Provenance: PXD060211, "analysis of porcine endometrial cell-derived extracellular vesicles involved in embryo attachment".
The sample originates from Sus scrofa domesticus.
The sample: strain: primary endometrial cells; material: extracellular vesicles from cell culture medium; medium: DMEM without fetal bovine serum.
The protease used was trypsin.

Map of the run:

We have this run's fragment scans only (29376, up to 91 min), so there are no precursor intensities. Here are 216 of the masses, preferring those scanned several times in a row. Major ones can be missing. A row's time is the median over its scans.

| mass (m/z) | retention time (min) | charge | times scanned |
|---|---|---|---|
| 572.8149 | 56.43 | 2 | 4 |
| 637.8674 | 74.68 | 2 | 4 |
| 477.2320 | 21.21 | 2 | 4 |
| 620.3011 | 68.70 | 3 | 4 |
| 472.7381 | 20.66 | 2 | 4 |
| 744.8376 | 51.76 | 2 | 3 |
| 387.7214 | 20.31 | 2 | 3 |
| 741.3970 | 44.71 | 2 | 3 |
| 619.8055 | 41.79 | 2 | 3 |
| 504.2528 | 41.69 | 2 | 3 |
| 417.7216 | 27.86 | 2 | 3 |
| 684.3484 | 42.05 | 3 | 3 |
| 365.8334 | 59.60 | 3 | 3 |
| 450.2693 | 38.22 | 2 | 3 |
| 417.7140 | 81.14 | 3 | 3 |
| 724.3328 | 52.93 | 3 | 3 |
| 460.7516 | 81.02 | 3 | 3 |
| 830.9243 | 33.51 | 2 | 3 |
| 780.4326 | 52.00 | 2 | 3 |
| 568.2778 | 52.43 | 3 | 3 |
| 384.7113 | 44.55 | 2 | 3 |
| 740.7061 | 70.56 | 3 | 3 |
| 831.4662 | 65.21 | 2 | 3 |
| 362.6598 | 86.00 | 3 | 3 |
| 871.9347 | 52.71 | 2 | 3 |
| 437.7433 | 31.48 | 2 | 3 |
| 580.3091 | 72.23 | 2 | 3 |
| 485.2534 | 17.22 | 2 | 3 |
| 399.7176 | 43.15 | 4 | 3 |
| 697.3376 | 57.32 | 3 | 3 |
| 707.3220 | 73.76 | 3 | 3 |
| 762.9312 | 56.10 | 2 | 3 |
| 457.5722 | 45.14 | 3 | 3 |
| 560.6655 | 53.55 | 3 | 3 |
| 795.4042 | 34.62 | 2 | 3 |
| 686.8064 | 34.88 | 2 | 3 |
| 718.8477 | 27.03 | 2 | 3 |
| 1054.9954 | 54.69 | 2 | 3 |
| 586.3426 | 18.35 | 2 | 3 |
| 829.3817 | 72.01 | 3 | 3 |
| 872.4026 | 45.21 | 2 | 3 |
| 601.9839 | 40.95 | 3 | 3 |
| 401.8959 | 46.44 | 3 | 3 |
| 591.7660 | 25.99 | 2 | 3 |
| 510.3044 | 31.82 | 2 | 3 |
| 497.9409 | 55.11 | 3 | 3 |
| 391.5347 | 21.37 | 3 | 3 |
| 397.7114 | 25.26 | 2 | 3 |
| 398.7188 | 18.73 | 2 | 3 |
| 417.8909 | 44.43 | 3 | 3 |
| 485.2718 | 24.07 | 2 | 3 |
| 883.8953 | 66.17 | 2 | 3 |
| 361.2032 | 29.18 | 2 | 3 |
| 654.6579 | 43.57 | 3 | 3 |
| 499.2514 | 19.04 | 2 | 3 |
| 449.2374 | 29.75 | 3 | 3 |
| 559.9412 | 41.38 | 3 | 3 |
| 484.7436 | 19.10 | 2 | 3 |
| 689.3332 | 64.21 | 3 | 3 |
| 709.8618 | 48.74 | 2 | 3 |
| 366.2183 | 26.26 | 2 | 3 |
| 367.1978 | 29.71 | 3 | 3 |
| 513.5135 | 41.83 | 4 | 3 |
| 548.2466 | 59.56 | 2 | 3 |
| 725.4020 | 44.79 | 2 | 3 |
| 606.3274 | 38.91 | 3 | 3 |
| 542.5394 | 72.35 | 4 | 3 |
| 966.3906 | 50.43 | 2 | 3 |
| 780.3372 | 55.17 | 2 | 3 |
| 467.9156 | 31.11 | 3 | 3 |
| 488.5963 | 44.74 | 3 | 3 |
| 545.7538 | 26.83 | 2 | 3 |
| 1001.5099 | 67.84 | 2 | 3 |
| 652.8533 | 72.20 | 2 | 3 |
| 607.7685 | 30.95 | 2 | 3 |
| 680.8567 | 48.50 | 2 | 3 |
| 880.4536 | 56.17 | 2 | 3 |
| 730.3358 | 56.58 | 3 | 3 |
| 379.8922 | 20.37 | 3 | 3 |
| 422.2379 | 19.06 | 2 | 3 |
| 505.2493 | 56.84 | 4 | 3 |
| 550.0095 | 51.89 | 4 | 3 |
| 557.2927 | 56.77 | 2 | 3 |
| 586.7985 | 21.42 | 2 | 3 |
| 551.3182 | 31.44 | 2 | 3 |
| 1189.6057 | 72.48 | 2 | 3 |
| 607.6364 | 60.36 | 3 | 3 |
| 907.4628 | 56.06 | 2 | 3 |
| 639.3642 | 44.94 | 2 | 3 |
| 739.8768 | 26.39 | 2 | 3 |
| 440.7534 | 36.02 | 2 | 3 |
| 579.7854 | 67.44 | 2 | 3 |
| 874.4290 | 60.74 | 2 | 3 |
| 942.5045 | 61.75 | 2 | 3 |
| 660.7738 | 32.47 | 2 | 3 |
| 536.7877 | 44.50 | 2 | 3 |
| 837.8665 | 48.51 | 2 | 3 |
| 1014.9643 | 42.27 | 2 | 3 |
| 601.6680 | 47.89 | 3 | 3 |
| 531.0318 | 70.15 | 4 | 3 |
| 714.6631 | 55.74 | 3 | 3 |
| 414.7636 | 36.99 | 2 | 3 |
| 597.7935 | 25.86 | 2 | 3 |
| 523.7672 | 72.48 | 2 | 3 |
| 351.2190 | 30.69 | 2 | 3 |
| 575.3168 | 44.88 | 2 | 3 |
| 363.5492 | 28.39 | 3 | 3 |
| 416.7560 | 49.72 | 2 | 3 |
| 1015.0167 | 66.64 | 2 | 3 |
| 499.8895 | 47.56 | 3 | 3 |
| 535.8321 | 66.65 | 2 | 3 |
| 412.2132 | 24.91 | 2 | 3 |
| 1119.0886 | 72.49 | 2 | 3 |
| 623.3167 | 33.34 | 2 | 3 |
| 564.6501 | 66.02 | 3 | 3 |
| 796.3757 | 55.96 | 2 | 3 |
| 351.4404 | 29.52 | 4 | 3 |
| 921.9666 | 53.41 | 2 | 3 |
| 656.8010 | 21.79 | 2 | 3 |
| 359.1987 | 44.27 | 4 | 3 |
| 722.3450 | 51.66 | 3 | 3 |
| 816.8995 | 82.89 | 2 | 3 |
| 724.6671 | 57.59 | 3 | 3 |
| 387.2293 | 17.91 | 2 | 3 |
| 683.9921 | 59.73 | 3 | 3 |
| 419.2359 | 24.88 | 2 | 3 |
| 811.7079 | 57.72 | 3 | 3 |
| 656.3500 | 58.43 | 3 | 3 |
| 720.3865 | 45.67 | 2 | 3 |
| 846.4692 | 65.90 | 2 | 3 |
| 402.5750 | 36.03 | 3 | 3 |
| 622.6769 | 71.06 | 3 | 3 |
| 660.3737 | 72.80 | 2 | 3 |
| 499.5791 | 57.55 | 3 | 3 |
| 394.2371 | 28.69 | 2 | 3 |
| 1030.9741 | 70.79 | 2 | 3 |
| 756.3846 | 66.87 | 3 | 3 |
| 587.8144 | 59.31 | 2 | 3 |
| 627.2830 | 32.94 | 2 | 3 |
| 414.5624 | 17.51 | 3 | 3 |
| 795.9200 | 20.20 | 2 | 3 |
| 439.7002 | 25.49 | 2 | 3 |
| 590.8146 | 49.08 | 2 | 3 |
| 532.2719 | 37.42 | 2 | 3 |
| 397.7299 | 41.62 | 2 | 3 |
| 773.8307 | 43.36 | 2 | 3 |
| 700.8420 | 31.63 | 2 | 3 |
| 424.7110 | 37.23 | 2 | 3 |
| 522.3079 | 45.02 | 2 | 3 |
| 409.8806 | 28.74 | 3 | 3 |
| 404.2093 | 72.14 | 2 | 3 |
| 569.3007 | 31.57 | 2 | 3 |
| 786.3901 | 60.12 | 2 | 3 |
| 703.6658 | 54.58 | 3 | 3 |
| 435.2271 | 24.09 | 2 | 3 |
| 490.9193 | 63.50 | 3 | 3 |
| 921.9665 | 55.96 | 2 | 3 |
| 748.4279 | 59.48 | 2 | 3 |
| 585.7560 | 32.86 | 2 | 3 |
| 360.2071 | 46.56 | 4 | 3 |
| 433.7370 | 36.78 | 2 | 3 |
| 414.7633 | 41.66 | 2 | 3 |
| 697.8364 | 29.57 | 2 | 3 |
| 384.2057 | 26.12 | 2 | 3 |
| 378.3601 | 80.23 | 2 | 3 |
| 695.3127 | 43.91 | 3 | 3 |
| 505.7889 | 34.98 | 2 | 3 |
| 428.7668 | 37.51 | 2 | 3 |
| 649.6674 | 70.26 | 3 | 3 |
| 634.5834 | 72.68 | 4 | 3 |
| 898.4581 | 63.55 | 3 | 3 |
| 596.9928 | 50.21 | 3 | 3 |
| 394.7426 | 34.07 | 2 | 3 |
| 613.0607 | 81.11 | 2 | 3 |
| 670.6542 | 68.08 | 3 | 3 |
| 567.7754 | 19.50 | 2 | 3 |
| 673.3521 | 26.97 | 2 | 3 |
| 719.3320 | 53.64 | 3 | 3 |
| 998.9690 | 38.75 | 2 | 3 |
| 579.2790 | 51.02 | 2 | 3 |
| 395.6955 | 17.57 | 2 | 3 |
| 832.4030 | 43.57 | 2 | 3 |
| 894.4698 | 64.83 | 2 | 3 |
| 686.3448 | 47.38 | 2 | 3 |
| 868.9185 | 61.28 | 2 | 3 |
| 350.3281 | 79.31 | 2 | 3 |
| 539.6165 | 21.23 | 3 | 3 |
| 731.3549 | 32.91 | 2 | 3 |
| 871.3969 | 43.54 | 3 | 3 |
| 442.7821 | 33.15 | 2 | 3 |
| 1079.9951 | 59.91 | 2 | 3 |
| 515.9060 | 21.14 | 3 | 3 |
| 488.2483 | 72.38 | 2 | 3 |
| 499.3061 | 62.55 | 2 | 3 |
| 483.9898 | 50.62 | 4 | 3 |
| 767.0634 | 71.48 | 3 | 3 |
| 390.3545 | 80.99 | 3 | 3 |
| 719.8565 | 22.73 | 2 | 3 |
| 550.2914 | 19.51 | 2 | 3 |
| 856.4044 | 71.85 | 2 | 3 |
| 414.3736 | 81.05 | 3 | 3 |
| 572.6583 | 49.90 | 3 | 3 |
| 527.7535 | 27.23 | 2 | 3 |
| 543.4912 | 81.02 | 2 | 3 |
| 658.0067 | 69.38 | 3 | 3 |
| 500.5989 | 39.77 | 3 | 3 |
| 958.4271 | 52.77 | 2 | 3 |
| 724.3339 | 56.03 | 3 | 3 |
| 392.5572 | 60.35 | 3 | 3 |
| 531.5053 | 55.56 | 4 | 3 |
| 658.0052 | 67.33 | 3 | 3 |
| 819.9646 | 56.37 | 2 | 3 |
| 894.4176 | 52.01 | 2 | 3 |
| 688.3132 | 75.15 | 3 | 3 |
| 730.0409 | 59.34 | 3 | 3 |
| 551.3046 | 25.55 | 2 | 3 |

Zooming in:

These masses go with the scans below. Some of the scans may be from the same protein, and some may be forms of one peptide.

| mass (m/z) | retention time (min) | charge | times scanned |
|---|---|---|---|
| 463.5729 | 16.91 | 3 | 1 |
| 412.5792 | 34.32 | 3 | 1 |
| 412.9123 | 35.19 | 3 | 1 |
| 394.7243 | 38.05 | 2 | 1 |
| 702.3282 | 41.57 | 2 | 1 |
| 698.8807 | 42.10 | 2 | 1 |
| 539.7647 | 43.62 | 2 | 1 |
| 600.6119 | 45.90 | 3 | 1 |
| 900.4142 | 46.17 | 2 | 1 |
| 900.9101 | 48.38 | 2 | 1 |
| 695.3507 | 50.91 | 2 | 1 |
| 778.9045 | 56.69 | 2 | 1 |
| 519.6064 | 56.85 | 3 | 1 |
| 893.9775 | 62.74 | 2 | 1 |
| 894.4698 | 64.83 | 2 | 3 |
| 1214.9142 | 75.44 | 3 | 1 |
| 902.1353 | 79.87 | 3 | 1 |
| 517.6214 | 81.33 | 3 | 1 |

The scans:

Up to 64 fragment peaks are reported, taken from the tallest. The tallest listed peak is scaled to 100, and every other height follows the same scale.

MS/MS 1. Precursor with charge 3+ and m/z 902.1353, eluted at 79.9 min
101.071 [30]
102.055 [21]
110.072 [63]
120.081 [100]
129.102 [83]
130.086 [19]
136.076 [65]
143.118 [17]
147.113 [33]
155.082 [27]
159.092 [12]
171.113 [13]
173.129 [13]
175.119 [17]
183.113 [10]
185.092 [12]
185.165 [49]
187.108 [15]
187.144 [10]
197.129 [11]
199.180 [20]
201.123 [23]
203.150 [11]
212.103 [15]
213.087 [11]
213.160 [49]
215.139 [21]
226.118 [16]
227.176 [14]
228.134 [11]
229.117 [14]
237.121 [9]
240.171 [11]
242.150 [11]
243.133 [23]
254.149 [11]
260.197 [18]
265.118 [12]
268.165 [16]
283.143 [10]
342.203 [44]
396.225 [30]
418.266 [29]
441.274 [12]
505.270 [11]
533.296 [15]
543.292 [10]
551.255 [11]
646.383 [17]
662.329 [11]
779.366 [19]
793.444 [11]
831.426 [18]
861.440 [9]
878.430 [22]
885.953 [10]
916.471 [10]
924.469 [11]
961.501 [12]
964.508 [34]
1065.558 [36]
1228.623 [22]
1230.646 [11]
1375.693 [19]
Suggested sequence: VLEVYTTQPGIQFYTGNFLDGTLK
Posterior probability: 99%
Source protein: Galactose mutarotase (GALM, Q9GKX6)
Annotated peaks:
101.07,immonium Q
102.06,immonium E
120.08,immonium F
129.10,y1-H2O
130.09,y1-NH3
136.08,immonium Y
143.12,internal GI-CO
147.11,y1
155.08,internal PG
171.11,internal GI
185.17,a2
187.14,internal TL-CO
197.13,internal TL-H2O
201.12,y4-NH3++
213.16,b2
215.14,internal TL
226.12,internal QP
229.12,internal EV
242.15,internal IQ
243.13,internal LE
260.20,y2
265.12,internal YT
268.17,internal PGI
342.20,b3
396.23,internal QPGI
418.27,y4
441.27,b4
533.30,y5
543.29,internal PGIQF
646.38,y6
793.44,y7
885.95,y16++
916.47,b8-H2O
964.51,y9
1065.56,y10
1228.62,y11
1375.69,y12

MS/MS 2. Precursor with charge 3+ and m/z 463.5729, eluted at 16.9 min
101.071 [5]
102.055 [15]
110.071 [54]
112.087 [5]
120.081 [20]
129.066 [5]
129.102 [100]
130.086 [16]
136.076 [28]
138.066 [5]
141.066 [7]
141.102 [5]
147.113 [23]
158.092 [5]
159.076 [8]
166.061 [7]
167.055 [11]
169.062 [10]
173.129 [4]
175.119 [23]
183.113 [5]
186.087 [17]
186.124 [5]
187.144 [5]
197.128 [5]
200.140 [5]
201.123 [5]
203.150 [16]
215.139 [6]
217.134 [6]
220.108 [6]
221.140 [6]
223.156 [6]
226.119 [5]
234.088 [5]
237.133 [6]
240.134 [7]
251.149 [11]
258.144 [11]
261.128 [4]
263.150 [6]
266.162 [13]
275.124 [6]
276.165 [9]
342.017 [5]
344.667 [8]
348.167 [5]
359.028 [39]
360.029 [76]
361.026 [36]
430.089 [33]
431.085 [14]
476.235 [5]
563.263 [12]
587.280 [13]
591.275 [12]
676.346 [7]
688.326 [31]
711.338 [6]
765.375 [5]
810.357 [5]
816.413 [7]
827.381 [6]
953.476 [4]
Suggested sequence: GQLHHKPGEETR
Posterior probability: 99%
Source protein: Alkaline phosphatase (ALPL, A0A8D1WF37)
Annotated peaks:
101.07,immonium Q
102.06,immonium E
110.07,immonium H
112.09,immonium R-NH3
158.09,a2
169.06,b2-NH3
175.12,y1
186.09,b2
276.17,y2
344.67,y6++
591.28,y5
688.33,y6
816.41,y7
953.48,y8

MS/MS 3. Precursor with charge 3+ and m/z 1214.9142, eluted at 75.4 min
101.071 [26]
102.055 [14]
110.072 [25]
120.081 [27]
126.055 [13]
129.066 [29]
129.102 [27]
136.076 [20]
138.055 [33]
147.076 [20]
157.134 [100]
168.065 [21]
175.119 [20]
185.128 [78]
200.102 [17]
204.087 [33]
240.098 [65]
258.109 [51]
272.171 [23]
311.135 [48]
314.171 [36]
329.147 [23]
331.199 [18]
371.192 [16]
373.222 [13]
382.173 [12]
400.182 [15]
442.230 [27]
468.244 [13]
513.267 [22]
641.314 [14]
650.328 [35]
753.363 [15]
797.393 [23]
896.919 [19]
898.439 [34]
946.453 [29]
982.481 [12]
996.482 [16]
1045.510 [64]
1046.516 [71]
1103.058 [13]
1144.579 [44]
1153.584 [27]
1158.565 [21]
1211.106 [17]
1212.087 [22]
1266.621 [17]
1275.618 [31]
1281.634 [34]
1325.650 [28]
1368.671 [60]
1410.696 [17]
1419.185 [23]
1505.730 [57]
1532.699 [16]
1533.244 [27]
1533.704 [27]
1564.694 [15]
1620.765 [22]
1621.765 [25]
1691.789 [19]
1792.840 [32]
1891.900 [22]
Suggested sequence: AIEQAGSM[Oxidation]TSVEDTLTVVTADHSHVFTFGGYTPR selected as M+2
Posterior probability: 99%
Source protein: Alkaline phosphatase (ALPL, A0A8D1WF37)
Annotated peaks:
101.07,immonium Q
102.06,immonium E
110.07,immonium H
120.08,immonium F
129.07,internal AG
136.08,immonium Y
157.13,a2
175.12,y1
185.13,b2
200.10,internal QA
240.10,internal EQ-H2O
258.11,internal EQ
272.17,y2
311.14,internal EQA-H2O
314.17,b3
329.15,internal EQA
371.19,internal IEQ
373.22,y3
442.23,b4
513.27,b5
650.33,y6
753.36,y13++
797.39,y7
896.92,y16++
898.44,y8
946.45,y17++
1045.51,y9
1046.52,y19++
1103.06,y20++
1144.58,y10
1153.58,y21++
1211.11,y22++
1266.62,y23-H2O++
1275.62,y23++
1281.63,y11
1368.67,y12
1419.19,y26++
1505.73,y13
1620.77,y14
1621.77,y14 isotope
1691.79,y15
1792.84,y16
1891.90,y17

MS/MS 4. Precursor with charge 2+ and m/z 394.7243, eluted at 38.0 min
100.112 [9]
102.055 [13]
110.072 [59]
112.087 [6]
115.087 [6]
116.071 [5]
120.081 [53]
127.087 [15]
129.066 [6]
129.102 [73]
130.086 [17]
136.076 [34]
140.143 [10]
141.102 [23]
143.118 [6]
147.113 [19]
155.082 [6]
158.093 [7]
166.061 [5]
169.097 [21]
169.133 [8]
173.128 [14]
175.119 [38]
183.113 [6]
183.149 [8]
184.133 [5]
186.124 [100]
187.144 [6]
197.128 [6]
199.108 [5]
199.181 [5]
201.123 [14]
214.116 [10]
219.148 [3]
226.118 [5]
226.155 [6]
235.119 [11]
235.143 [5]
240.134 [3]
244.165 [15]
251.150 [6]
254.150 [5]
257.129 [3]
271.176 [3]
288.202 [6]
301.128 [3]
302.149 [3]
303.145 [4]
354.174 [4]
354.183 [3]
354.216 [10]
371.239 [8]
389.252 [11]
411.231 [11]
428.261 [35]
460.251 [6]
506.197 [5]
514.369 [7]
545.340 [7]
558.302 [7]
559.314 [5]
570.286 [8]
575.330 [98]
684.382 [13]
Suggested sequence: NVFGPVR
Posterior probability: 90%
Source protein: Cochlin (COCH, A0A8D0V5X9)
Annotated peaks:
112.09,immonium R-NH3
120.08,immonium F
127.09,internal GP-CO
155.08,internal GP
158.09,y1-NH3
169.13,internal PV-CO
175.12,y1
186.12,a2
197.13,internal PV
214.12,b2
254.15,internal GPV
302.15,internal FGP
354.22,y3-NH3
371.24,y3
411.23,y4-NH3
428.26,y4
558.30,y5-NH3
575.33,y5

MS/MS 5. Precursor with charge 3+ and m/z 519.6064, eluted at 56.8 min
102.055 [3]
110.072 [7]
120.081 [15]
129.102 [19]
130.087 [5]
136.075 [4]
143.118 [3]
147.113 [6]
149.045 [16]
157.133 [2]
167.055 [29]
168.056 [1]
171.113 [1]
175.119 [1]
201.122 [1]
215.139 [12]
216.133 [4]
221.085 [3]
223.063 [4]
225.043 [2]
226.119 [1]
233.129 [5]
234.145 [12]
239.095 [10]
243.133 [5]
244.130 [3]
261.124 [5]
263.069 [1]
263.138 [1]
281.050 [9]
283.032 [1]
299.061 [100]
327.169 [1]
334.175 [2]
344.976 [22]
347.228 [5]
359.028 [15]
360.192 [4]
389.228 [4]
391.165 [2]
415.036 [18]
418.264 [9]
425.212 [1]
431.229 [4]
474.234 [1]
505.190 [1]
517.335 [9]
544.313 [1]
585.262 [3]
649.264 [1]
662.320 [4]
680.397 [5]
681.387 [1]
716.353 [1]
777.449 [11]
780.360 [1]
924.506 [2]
Suggested sequence: LEM[Oxidation]DKFPYVALSK
Posterior probability: 99%
Source protein: Alkaline phosphatase (ALPL, A0A8D1WF37)
Annotated peaks:
102.06,immonium E
120.08,immonium F
129.10,y1-H2O
130.09,y1-NH3
136.08,immonium Y
147.11,y1
201.12,y4-NH3++
215.14,a2
216.13,y2-H2O
234.15,y2
243.13,b2
334.18,internal YVA
347.23,y3
360.19,internal PYV
389.23,y7++
391.17,internal M[Oxidation]DK
418.26,y4
431.23,internal PYVA
505.19,b4
517.34,y5
544.31,internal PYVAL
680.40,y6
777.45,y7
780.36,b6
924.51,y8

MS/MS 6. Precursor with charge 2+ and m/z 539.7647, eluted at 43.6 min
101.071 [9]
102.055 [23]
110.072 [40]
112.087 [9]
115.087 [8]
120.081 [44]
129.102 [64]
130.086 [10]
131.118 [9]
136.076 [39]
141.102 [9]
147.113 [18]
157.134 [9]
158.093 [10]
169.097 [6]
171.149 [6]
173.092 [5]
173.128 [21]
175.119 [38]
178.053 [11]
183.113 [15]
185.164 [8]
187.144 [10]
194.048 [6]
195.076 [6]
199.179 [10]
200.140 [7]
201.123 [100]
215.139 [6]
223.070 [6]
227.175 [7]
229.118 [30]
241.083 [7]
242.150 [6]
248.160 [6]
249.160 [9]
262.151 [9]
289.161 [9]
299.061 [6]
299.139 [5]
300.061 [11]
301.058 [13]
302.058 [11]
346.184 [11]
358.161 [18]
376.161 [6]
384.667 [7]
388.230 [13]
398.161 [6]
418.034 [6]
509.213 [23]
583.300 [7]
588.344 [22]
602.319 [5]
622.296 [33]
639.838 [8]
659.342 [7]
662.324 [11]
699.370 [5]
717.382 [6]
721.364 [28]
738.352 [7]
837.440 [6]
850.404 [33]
Suggested sequence: DIEVIM[Dioxidation]GGGR
Posterior probability: 90%
Source protein: Alkaline phosphatase (ALPL, A0A8D1WF37)
Annotated peaks:
102.06,immonium E
112.09,immonium R-NH3
158.09,y1-NH3
175.12,y1
201.12,a2
229.12,b2
289.16,y3
346.18,y4
358.16,b3
509.21,y5
622.30,y6
721.36,y7
850.40,y8

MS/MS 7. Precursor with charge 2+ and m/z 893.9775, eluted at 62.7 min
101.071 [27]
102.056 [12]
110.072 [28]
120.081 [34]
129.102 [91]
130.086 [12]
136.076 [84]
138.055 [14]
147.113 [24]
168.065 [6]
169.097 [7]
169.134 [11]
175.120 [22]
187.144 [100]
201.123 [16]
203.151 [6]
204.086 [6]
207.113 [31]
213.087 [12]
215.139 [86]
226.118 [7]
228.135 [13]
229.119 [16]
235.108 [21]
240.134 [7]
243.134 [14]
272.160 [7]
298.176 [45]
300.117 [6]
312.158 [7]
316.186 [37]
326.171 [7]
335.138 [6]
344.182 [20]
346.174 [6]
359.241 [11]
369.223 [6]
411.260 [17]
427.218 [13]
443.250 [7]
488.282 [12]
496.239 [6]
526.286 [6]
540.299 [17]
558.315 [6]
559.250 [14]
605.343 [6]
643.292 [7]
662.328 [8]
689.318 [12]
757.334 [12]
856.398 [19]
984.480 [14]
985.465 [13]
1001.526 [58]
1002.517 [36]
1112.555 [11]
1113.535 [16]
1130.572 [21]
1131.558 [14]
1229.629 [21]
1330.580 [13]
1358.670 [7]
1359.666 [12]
Suggested sequence: TITLEVEPSNTIENVK
Posterior probability: 90%
Source protein: a variant or close relative of Polyubiquitin-C (UBC, P0CG68)
Annotated peaks:
102.06,immonium E
129.10,y1-H2O
130.09,y1-NH3
147.11,y1
187.14,a2
215.14,b2
298.18,b3-H2O
316.19,b3
326.17,internal VEP
344.18,internal TLE
411.26,b4-H2O
443.25,internal TLEV
540.30,b5-H2O
558.32,b5
984.48,y9-NH3
1001.53,y9
1112.56,y10-H2O
1113.54,y10-NH3
1130.57,y10
1229.63,y11
1358.67,y12

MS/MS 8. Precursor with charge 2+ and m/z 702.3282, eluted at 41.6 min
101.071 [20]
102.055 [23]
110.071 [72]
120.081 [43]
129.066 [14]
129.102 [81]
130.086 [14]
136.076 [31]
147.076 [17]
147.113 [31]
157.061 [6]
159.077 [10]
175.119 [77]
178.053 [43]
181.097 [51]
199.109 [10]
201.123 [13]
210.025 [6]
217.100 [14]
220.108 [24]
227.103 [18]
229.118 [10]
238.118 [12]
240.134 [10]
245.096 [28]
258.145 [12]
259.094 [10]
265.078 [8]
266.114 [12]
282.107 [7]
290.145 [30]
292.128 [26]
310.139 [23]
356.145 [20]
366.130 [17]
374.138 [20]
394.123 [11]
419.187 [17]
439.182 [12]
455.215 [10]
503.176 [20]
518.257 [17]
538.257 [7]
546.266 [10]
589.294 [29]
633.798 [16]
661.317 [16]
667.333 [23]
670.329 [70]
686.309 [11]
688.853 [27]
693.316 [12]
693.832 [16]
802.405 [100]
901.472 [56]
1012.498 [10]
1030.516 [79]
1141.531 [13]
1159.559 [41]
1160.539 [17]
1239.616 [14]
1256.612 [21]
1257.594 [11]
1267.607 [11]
Suggested sequence: M[Oxidation]PEEVVNAVEDR
Posterior probability: 99%
Source protein: Repulsive guidance molecule A (A0A8D0MD13)
Annotated peaks:
102.06,immonium E
175.12,y1
181.10,b2-CH4SO
217.10,a2
245.10,b2
290.15,y2
310.14,b3-CH4SO
356.15,internal PEE
374.14,b3
419.19,y3
439.18,b4-CH4SO
455.22,internal PEEV
503.18,b4
518.26,y4
589.29,y5
670.33,precursor-CH4SO++
686.31,y6-NH3
693.32,precursor-H2O++
802.41,y7
901.47,y8
1012.50,y9-H2O
1030.52,y9
1159.56,y10
1256.61,y11

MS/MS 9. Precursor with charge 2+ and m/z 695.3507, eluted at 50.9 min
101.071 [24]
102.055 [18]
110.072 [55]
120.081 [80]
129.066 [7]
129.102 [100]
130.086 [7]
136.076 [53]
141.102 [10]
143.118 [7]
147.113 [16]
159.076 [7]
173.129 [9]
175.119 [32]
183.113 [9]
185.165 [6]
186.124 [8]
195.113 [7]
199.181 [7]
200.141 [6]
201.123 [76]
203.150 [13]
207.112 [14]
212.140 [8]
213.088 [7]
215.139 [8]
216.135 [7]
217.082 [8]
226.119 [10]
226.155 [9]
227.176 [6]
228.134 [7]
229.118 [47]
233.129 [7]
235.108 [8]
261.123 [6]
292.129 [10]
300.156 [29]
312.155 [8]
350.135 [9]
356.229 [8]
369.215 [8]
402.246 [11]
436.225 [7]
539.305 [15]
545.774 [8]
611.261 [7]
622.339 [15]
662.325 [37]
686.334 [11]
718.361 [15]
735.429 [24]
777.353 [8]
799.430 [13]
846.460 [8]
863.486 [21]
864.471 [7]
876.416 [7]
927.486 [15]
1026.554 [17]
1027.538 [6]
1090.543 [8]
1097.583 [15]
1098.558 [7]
Suggested sequence: DIAYQLM[Oxidation]HNIR
Posterior probability: 99%
Source protein: Alkaline phosphatase (ALPL, A0A8D1WF37)
Annotated peaks:
101.07,immonium Q
110.07,immonium H
136.08,immonium Y
175.12,y1
201.12,a2
229.12,b2
300.16,b3
402.25,y3
539.31,y4
545.77,y8++
622.34,y5-CH4SO
686.33,y5
735.43,y6-CH4SO
799.43,y6
863.49,y7-CH4SO
927.49,y7
1026.55,y8-CH4SO
1090.54,y8
1097.58,y9-CH4SO

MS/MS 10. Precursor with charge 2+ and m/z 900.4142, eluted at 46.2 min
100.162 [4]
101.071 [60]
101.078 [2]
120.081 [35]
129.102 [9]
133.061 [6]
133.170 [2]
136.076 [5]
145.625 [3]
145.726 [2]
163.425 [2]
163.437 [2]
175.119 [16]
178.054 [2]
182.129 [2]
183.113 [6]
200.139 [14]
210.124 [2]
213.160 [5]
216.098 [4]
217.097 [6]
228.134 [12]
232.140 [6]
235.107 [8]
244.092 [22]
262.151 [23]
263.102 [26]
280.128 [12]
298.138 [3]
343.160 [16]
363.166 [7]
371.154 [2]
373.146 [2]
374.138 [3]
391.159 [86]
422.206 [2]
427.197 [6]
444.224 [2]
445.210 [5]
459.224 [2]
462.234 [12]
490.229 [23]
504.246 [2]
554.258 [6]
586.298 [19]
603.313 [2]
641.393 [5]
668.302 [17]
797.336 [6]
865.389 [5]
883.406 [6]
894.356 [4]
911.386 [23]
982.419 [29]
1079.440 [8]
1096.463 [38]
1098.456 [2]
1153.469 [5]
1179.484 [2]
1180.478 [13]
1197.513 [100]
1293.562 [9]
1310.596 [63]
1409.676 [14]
Suggested sequence: FDQVITNANENYESR
Posterior probability: 99%
Source protein: Complement C1q B chain (C1QB, A0A8D1NUC8)
Annotated peaks:
101.07,immonium Q
120.08,immonium F
136.08,immonium Y
175.12,y1
200.14,internal QV-CO
213.16,internal VI
216.10,internal TN
228.13,internal QV
235.11,a2
244.09,internal DQ
262.15,y2
263.10,b2
343.16,internal DQV
363.17,a3
373.15,b3-H2O
374.14,b3-NH3
391.16,b3
462.23,a4
490.23,b4
554.26,y4
603.31,b5
668.30,y5
797.34,y6
894.36,y7-NH3
911.39,y7
982.42,y8
1079.44,y9-NH3
1096.46,y9
1180.48,y10-NH3
1197.51,y10
1293.56,y11-NH3
1310.60,y11
1409.68,y12

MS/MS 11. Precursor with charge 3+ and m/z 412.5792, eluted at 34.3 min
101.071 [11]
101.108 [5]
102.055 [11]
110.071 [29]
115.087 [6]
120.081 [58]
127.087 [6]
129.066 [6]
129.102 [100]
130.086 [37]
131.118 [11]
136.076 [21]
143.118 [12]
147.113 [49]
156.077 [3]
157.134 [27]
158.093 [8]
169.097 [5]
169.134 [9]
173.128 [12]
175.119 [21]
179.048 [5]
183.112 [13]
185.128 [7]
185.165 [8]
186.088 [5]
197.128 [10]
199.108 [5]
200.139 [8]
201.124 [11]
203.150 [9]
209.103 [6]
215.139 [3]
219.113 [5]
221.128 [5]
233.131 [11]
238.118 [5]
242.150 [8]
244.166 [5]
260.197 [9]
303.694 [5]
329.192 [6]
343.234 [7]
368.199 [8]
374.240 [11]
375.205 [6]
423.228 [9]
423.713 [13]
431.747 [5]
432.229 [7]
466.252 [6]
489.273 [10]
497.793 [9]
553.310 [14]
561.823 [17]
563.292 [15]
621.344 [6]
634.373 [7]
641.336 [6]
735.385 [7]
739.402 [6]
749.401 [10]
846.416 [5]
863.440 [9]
Suggested sequence: TFTRRSNLIK
Posterior probability: 55%
Source protein: Zinc finger protein 215 (A0A8D0LWV8), if the peptide is right
Annotated peaks:
101.11,immonium K
120.08,immonium F
129.10,y1-H2O
130.09,y1-NH3
147.11,y1
221.13,a2
244.17,y4++
260.20,y2
375.21,b6++
423.23,b7-H2O++
423.71,b7-NH3++
432.23,b7++
749.40,b6
846.42,b7-NH3
863.44,b7

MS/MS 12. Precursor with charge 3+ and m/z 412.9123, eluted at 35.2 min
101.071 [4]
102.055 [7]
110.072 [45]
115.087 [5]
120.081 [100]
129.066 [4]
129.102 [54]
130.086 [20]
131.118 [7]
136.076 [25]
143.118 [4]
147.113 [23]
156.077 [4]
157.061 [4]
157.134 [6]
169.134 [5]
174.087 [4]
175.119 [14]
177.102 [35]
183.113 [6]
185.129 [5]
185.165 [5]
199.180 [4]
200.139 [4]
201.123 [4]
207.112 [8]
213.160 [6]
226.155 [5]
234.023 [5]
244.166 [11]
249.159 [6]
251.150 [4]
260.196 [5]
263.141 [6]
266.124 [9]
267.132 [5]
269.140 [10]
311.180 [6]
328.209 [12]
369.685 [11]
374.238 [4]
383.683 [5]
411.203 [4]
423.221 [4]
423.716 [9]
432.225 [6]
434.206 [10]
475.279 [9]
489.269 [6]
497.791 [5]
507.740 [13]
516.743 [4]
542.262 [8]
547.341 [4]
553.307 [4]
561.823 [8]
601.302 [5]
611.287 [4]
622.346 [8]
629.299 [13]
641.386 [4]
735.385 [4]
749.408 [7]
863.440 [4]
Suggested sequence: TFTRRSNLIK selected as M+1
Posterior probability: 45%
Source protein: Zinc finger protein 215 (A0A8D0LWV8), if the peptide is right
Annotated peaks:
120.08,immonium F
129.10,y1-H2O
130.09,y1-NH3
147.11,y1
244.17,y4++
260.20,y2
423.22,b7-H2O++
423.72,b7-NH3++
432.23,b7++
749.41,b6
863.44,b7

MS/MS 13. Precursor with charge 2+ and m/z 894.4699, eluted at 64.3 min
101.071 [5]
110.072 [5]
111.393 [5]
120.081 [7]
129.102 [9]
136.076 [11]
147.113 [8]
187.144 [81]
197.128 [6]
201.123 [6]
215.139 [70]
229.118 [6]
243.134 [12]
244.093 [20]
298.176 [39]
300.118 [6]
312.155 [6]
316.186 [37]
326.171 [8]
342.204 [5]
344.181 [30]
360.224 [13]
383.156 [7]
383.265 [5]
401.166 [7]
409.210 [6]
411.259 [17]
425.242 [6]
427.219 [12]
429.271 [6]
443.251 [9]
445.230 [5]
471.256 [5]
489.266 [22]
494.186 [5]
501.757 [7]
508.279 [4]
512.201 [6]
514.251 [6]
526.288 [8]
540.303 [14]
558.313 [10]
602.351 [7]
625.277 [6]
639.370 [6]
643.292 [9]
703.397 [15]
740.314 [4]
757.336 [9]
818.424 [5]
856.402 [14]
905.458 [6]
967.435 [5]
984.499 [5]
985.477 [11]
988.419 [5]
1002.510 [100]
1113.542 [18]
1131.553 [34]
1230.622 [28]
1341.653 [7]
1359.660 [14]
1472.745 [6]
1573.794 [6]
Suggested sequence: TITLEVEPSDTIENVK
Posterior probability: 99%
Source protein: Polyubiquitin-C (UBC, P0CG68) (or a close relative)
Annotated peaks:
129.10,y1-H2O
147.11,y1
187.14,a2
197.13,b2-H2O
201.12,internal EV-CO
215.14,b2
229.12,internal EV
243.13,internal LE
244.09,internal EN
298.18,b3-H2O
300.12,internal PSD
316.19,b3
326.17,internal VEP
342.20,internal LEV
344.18,internal TLE
360.22,y3
401.17,internal PSDT
411.26,b4-H2O
429.27,b4
443.25,internal TLEV
471.26,y4-H2O
489.27,y4
501.76,y9++
514.25,internal PSDTI
540.30,b5-H2O
558.31,b5
602.35,y5
639.37,b6-H2O
643.29,internal PSDTIE
703.40,y6
818.42,y7
905.46,y8
984.50,y9-H2O
985.48,y9-NH3
1002.51,y9
1113.54,y10-H2O
1131.55,y10
1230.62,y11
1341.65,y12-H2O
1359.66,y12
1472.75,y13
1573.79,y14

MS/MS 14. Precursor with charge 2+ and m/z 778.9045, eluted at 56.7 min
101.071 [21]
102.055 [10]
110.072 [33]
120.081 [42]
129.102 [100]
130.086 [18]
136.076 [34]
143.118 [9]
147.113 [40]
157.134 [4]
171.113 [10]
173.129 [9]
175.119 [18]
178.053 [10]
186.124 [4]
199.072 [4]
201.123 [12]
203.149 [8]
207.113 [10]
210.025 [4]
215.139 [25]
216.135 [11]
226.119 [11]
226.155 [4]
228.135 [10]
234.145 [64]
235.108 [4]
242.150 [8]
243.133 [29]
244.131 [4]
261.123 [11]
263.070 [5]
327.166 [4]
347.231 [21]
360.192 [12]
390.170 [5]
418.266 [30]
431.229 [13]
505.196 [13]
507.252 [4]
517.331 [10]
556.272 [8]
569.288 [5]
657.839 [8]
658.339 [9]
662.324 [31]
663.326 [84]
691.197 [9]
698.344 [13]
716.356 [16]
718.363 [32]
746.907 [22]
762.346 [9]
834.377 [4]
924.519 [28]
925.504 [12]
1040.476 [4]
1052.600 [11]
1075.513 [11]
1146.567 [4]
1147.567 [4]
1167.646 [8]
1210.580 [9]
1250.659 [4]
Same neutral mass as scan 5, at another charge and at about the same time. Shared peaks include that scan's b2, b4, y1, y2, y3, y4, y5 and y8.
Suggested sequence: LEM[Oxidation]DKFPYVALSK
Posterior probability: 99%
Source protein: Alkaline phosphatase (ALPL, A0A8D1WF37)
Annotated peaks:
102.06,immonium E
120.08,immonium F
129.10,y1-H2O
130.09,y1-NH3
136.08,immonium Y
143.12,internal VA-CO
147.11,y1
171.11,internal VA
173.13,internal LS-CO
201.12,internal LS
215.14,a2
216.14,y2-H2O
234.15,y2
243.13,b2
244.13,internal DK
261.12,internal PY
263.07,internal M[Oxidation]D
347.23,y3
360.19,internal PYV
390.17,b3
418.27,y4
431.23,internal PYVA
505.20,b4
517.33,y5
657.84,y11++
658.34,y11++ isotope
716.36,b6-CH4SO
746.91,precursor-CH4SO++
762.35,b6-H2O
924.52,y8
1040.48,b8
1167.65,y10
1210.58,b10

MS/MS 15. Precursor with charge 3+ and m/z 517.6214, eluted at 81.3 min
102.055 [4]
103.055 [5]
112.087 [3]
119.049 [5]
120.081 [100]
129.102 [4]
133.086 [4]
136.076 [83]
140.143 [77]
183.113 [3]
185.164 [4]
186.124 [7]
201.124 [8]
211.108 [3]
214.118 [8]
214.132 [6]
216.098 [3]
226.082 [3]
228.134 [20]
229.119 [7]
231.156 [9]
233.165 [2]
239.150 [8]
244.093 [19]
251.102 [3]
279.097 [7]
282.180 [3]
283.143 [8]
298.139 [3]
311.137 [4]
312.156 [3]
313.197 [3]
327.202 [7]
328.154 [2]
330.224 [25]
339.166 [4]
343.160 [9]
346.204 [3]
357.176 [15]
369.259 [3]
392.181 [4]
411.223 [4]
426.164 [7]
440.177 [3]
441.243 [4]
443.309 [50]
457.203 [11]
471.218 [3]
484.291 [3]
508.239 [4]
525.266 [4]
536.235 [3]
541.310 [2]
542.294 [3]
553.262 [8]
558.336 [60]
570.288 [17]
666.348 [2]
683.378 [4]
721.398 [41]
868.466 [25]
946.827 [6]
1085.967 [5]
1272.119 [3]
Suggested sequence: AAPAPAPAPAPAPEPPK selected as M+1
Posterior probability: 60%
Source protein: Myosin light chain 3 (CCDC12, A0A8D1Q231), if the peptide is right
Annotated peaks:
102.06,immonium E
129.10,y1-H2O

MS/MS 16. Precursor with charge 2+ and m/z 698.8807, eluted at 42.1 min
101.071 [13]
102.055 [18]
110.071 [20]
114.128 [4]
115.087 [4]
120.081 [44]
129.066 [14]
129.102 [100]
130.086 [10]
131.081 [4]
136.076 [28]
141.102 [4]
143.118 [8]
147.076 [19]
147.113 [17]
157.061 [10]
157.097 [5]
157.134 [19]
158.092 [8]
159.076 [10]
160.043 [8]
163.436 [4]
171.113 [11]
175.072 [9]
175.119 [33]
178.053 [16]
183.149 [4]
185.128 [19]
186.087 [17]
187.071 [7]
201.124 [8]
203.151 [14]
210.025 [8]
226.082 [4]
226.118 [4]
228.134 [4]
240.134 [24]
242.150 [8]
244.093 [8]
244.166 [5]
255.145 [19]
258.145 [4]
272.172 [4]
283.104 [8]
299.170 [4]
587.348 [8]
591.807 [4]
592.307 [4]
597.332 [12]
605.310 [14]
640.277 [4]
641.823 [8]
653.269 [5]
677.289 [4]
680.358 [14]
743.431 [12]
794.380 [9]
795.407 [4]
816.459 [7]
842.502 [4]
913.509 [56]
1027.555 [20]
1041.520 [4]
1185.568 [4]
Suggested sequence: ALGQNPTQAEVLR
Posterior probability: 99%
Source protein: Myosin light chain 3 (CCDC12, A0A8D1Q231)
Annotated peaks:
101.07,immonium Q
102.06,immonium E
157.13,a2
158.09,y1-NH3
175.12,y1
185.13,b2
242.15,b3
299.17,internal LGQ
587.35,y5
816.46,y7
913.51,y8
1027.56,y9

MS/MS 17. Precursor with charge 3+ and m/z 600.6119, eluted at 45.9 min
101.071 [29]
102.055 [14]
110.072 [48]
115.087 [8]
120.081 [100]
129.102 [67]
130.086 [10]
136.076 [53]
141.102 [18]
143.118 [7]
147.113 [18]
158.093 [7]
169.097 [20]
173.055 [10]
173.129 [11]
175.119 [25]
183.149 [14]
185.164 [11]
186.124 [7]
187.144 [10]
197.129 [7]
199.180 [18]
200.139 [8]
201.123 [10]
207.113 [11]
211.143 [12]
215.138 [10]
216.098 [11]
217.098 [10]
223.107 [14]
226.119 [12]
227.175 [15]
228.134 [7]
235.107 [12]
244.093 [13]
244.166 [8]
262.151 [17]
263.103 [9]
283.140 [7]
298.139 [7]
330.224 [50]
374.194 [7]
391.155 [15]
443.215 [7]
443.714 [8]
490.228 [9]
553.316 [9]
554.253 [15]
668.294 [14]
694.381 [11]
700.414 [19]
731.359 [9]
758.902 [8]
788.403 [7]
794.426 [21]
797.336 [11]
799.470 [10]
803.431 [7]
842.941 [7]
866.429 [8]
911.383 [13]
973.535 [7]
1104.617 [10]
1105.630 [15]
Same neutral mass as scan 10, at another charge and at about the same time. The peaks in common include scan 10's b3, b4, y1, y2, y4, y5, y6 and y7.
Suggested sequence: FDQVITNANENYESR
Posterior probability: 99%
Source protein: Complement C1q B chain (C1QB, A0A8D1NUC8)
Annotated peaks:
101.07,immonium Q
102.06,immonium E
120.08,immonium F
136.08,immonium Y
158.09,y1-NH3
175.12,y1
235.11,a2
262.15,y2
263.10,b2
391.16,b3
490.23,b4
554.25,y4
668.29,y5
797.34,y6
911.38,y7

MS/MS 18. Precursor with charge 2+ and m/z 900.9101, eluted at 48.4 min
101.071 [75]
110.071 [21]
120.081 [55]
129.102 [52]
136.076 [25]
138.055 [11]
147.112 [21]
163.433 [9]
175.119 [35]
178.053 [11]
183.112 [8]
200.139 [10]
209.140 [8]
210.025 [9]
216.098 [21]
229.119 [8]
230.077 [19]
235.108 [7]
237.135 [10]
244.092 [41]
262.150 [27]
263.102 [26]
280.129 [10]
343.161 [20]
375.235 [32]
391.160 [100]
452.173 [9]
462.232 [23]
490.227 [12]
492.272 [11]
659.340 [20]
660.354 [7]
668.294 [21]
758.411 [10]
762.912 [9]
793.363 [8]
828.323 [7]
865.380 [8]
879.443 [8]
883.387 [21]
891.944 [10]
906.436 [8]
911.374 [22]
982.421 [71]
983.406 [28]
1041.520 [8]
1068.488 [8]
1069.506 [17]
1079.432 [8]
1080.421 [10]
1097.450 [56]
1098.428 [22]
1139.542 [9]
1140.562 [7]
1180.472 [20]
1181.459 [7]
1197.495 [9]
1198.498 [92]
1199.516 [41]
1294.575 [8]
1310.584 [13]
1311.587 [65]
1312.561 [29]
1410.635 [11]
Against scan 17, this peptide measures about 0.99 Da heavier. The peaks in common include that scan's b2, b3, b4, y1, y2, y5 and y7.
Suggested sequence: FDQVITN[Deamidated]ANENYESR
Posterior probability: 95%
Source protein: Complement C1q B chain (C1QB, A0A8D1NUC8)
Annotated peaks:
101.07,immonium Q
120.08,immonium F
136.08,immonium Y
175.12,y1
216.10,internal DQ-CO
235.11,a2
244.09,internal DQ
262.15,y2
263.10,b2
343.16,internal DQV
391.16,b3
462.23,a4
490.23,b4
668.29,y5
911.37,y7
982.42,y8
1079.43,y9-H2O
1080.42,y9-NH3
1097.45,y9
1180.47,y10-H2O
1181.46,y10-NH3
1198.50,y10
1311.59,y11
1410.64,b12

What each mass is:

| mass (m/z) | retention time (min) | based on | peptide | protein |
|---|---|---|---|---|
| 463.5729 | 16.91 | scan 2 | GQLHHKPGEETR | ALPL |
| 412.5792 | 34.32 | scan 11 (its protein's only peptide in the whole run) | TFTRRSNLIK (uncertain) | Zinc finger protein 215 (A0A8D0LWV8), if the peptide is right (rests on one peptide) |
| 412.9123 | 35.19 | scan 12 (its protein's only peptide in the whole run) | TFTRRSNLIK selected as M+1 (only a guess) | Zinc finger protein 215 (A0A8D0LWV8), if the peptide is right (rests on one peptide) |
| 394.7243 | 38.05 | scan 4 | NVFGPVR | COCH |
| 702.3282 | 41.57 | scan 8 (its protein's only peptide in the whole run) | M[Oxidation]PEEVVNAVEDR | Repulsive guidance molecule A (A0A8D0MD13) (rests on one peptide) |
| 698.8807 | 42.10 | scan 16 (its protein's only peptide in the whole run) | ALGQNPTQAEVLR | CCDC12 (rests on one peptide) |
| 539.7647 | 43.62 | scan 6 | DIEVIM[Dioxidation]GGGR | ALPL |
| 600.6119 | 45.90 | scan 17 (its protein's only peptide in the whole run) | FDQVITNANENYESR | C1QB (rests on one peptide) |
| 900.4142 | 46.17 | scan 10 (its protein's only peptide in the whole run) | FDQVITNANENYESR | C1QB (rests on one peptide) |
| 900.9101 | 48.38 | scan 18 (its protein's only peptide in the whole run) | FDQVITN[Deamidated]ANENYESR | C1QB (rests on one peptide) |
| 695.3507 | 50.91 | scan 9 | DIAYQLM[Oxidation]HNIR | ALPL |
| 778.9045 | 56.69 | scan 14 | LEM[Oxidation]DKFPYVALSK | ALPL |
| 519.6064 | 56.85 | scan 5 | LEM[Oxidation]DKFPYVALSK | ALPL |
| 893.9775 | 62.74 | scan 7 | TITLEVEPSNTIENVK | a variant or close relative of UBC |
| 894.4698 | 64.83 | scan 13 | TITLEVEPSDTIENVK | UBC (or a close relative) |
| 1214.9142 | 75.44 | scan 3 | AIEQAGSM[Oxidation]TSVEDTLTVVTADHSHVFTFGGYTPR selected as M+2 | ALPL |
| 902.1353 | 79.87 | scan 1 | VLEVYTTQPGIQFYTGNFLDGTLK | GALM |
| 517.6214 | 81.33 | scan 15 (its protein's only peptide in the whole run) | AAPAPAPAPAPAPEPPK selected as M+1 (uncertain) | CCDC12, if the peptide is right (rests on one peptide) |

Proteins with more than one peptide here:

- Scans 2, 3, 5, 6, 9 and 14: 5 peptides of Alkaline phosphatase (ALPL, A0A8D1WF37). These scans cover residues 386-410, 514-534 and 669-702 of its 835 residues.
- Scans 7 and 13: 2 peptides of Polyubiquitin-C (UBC, P0CG68) or of its close relatives.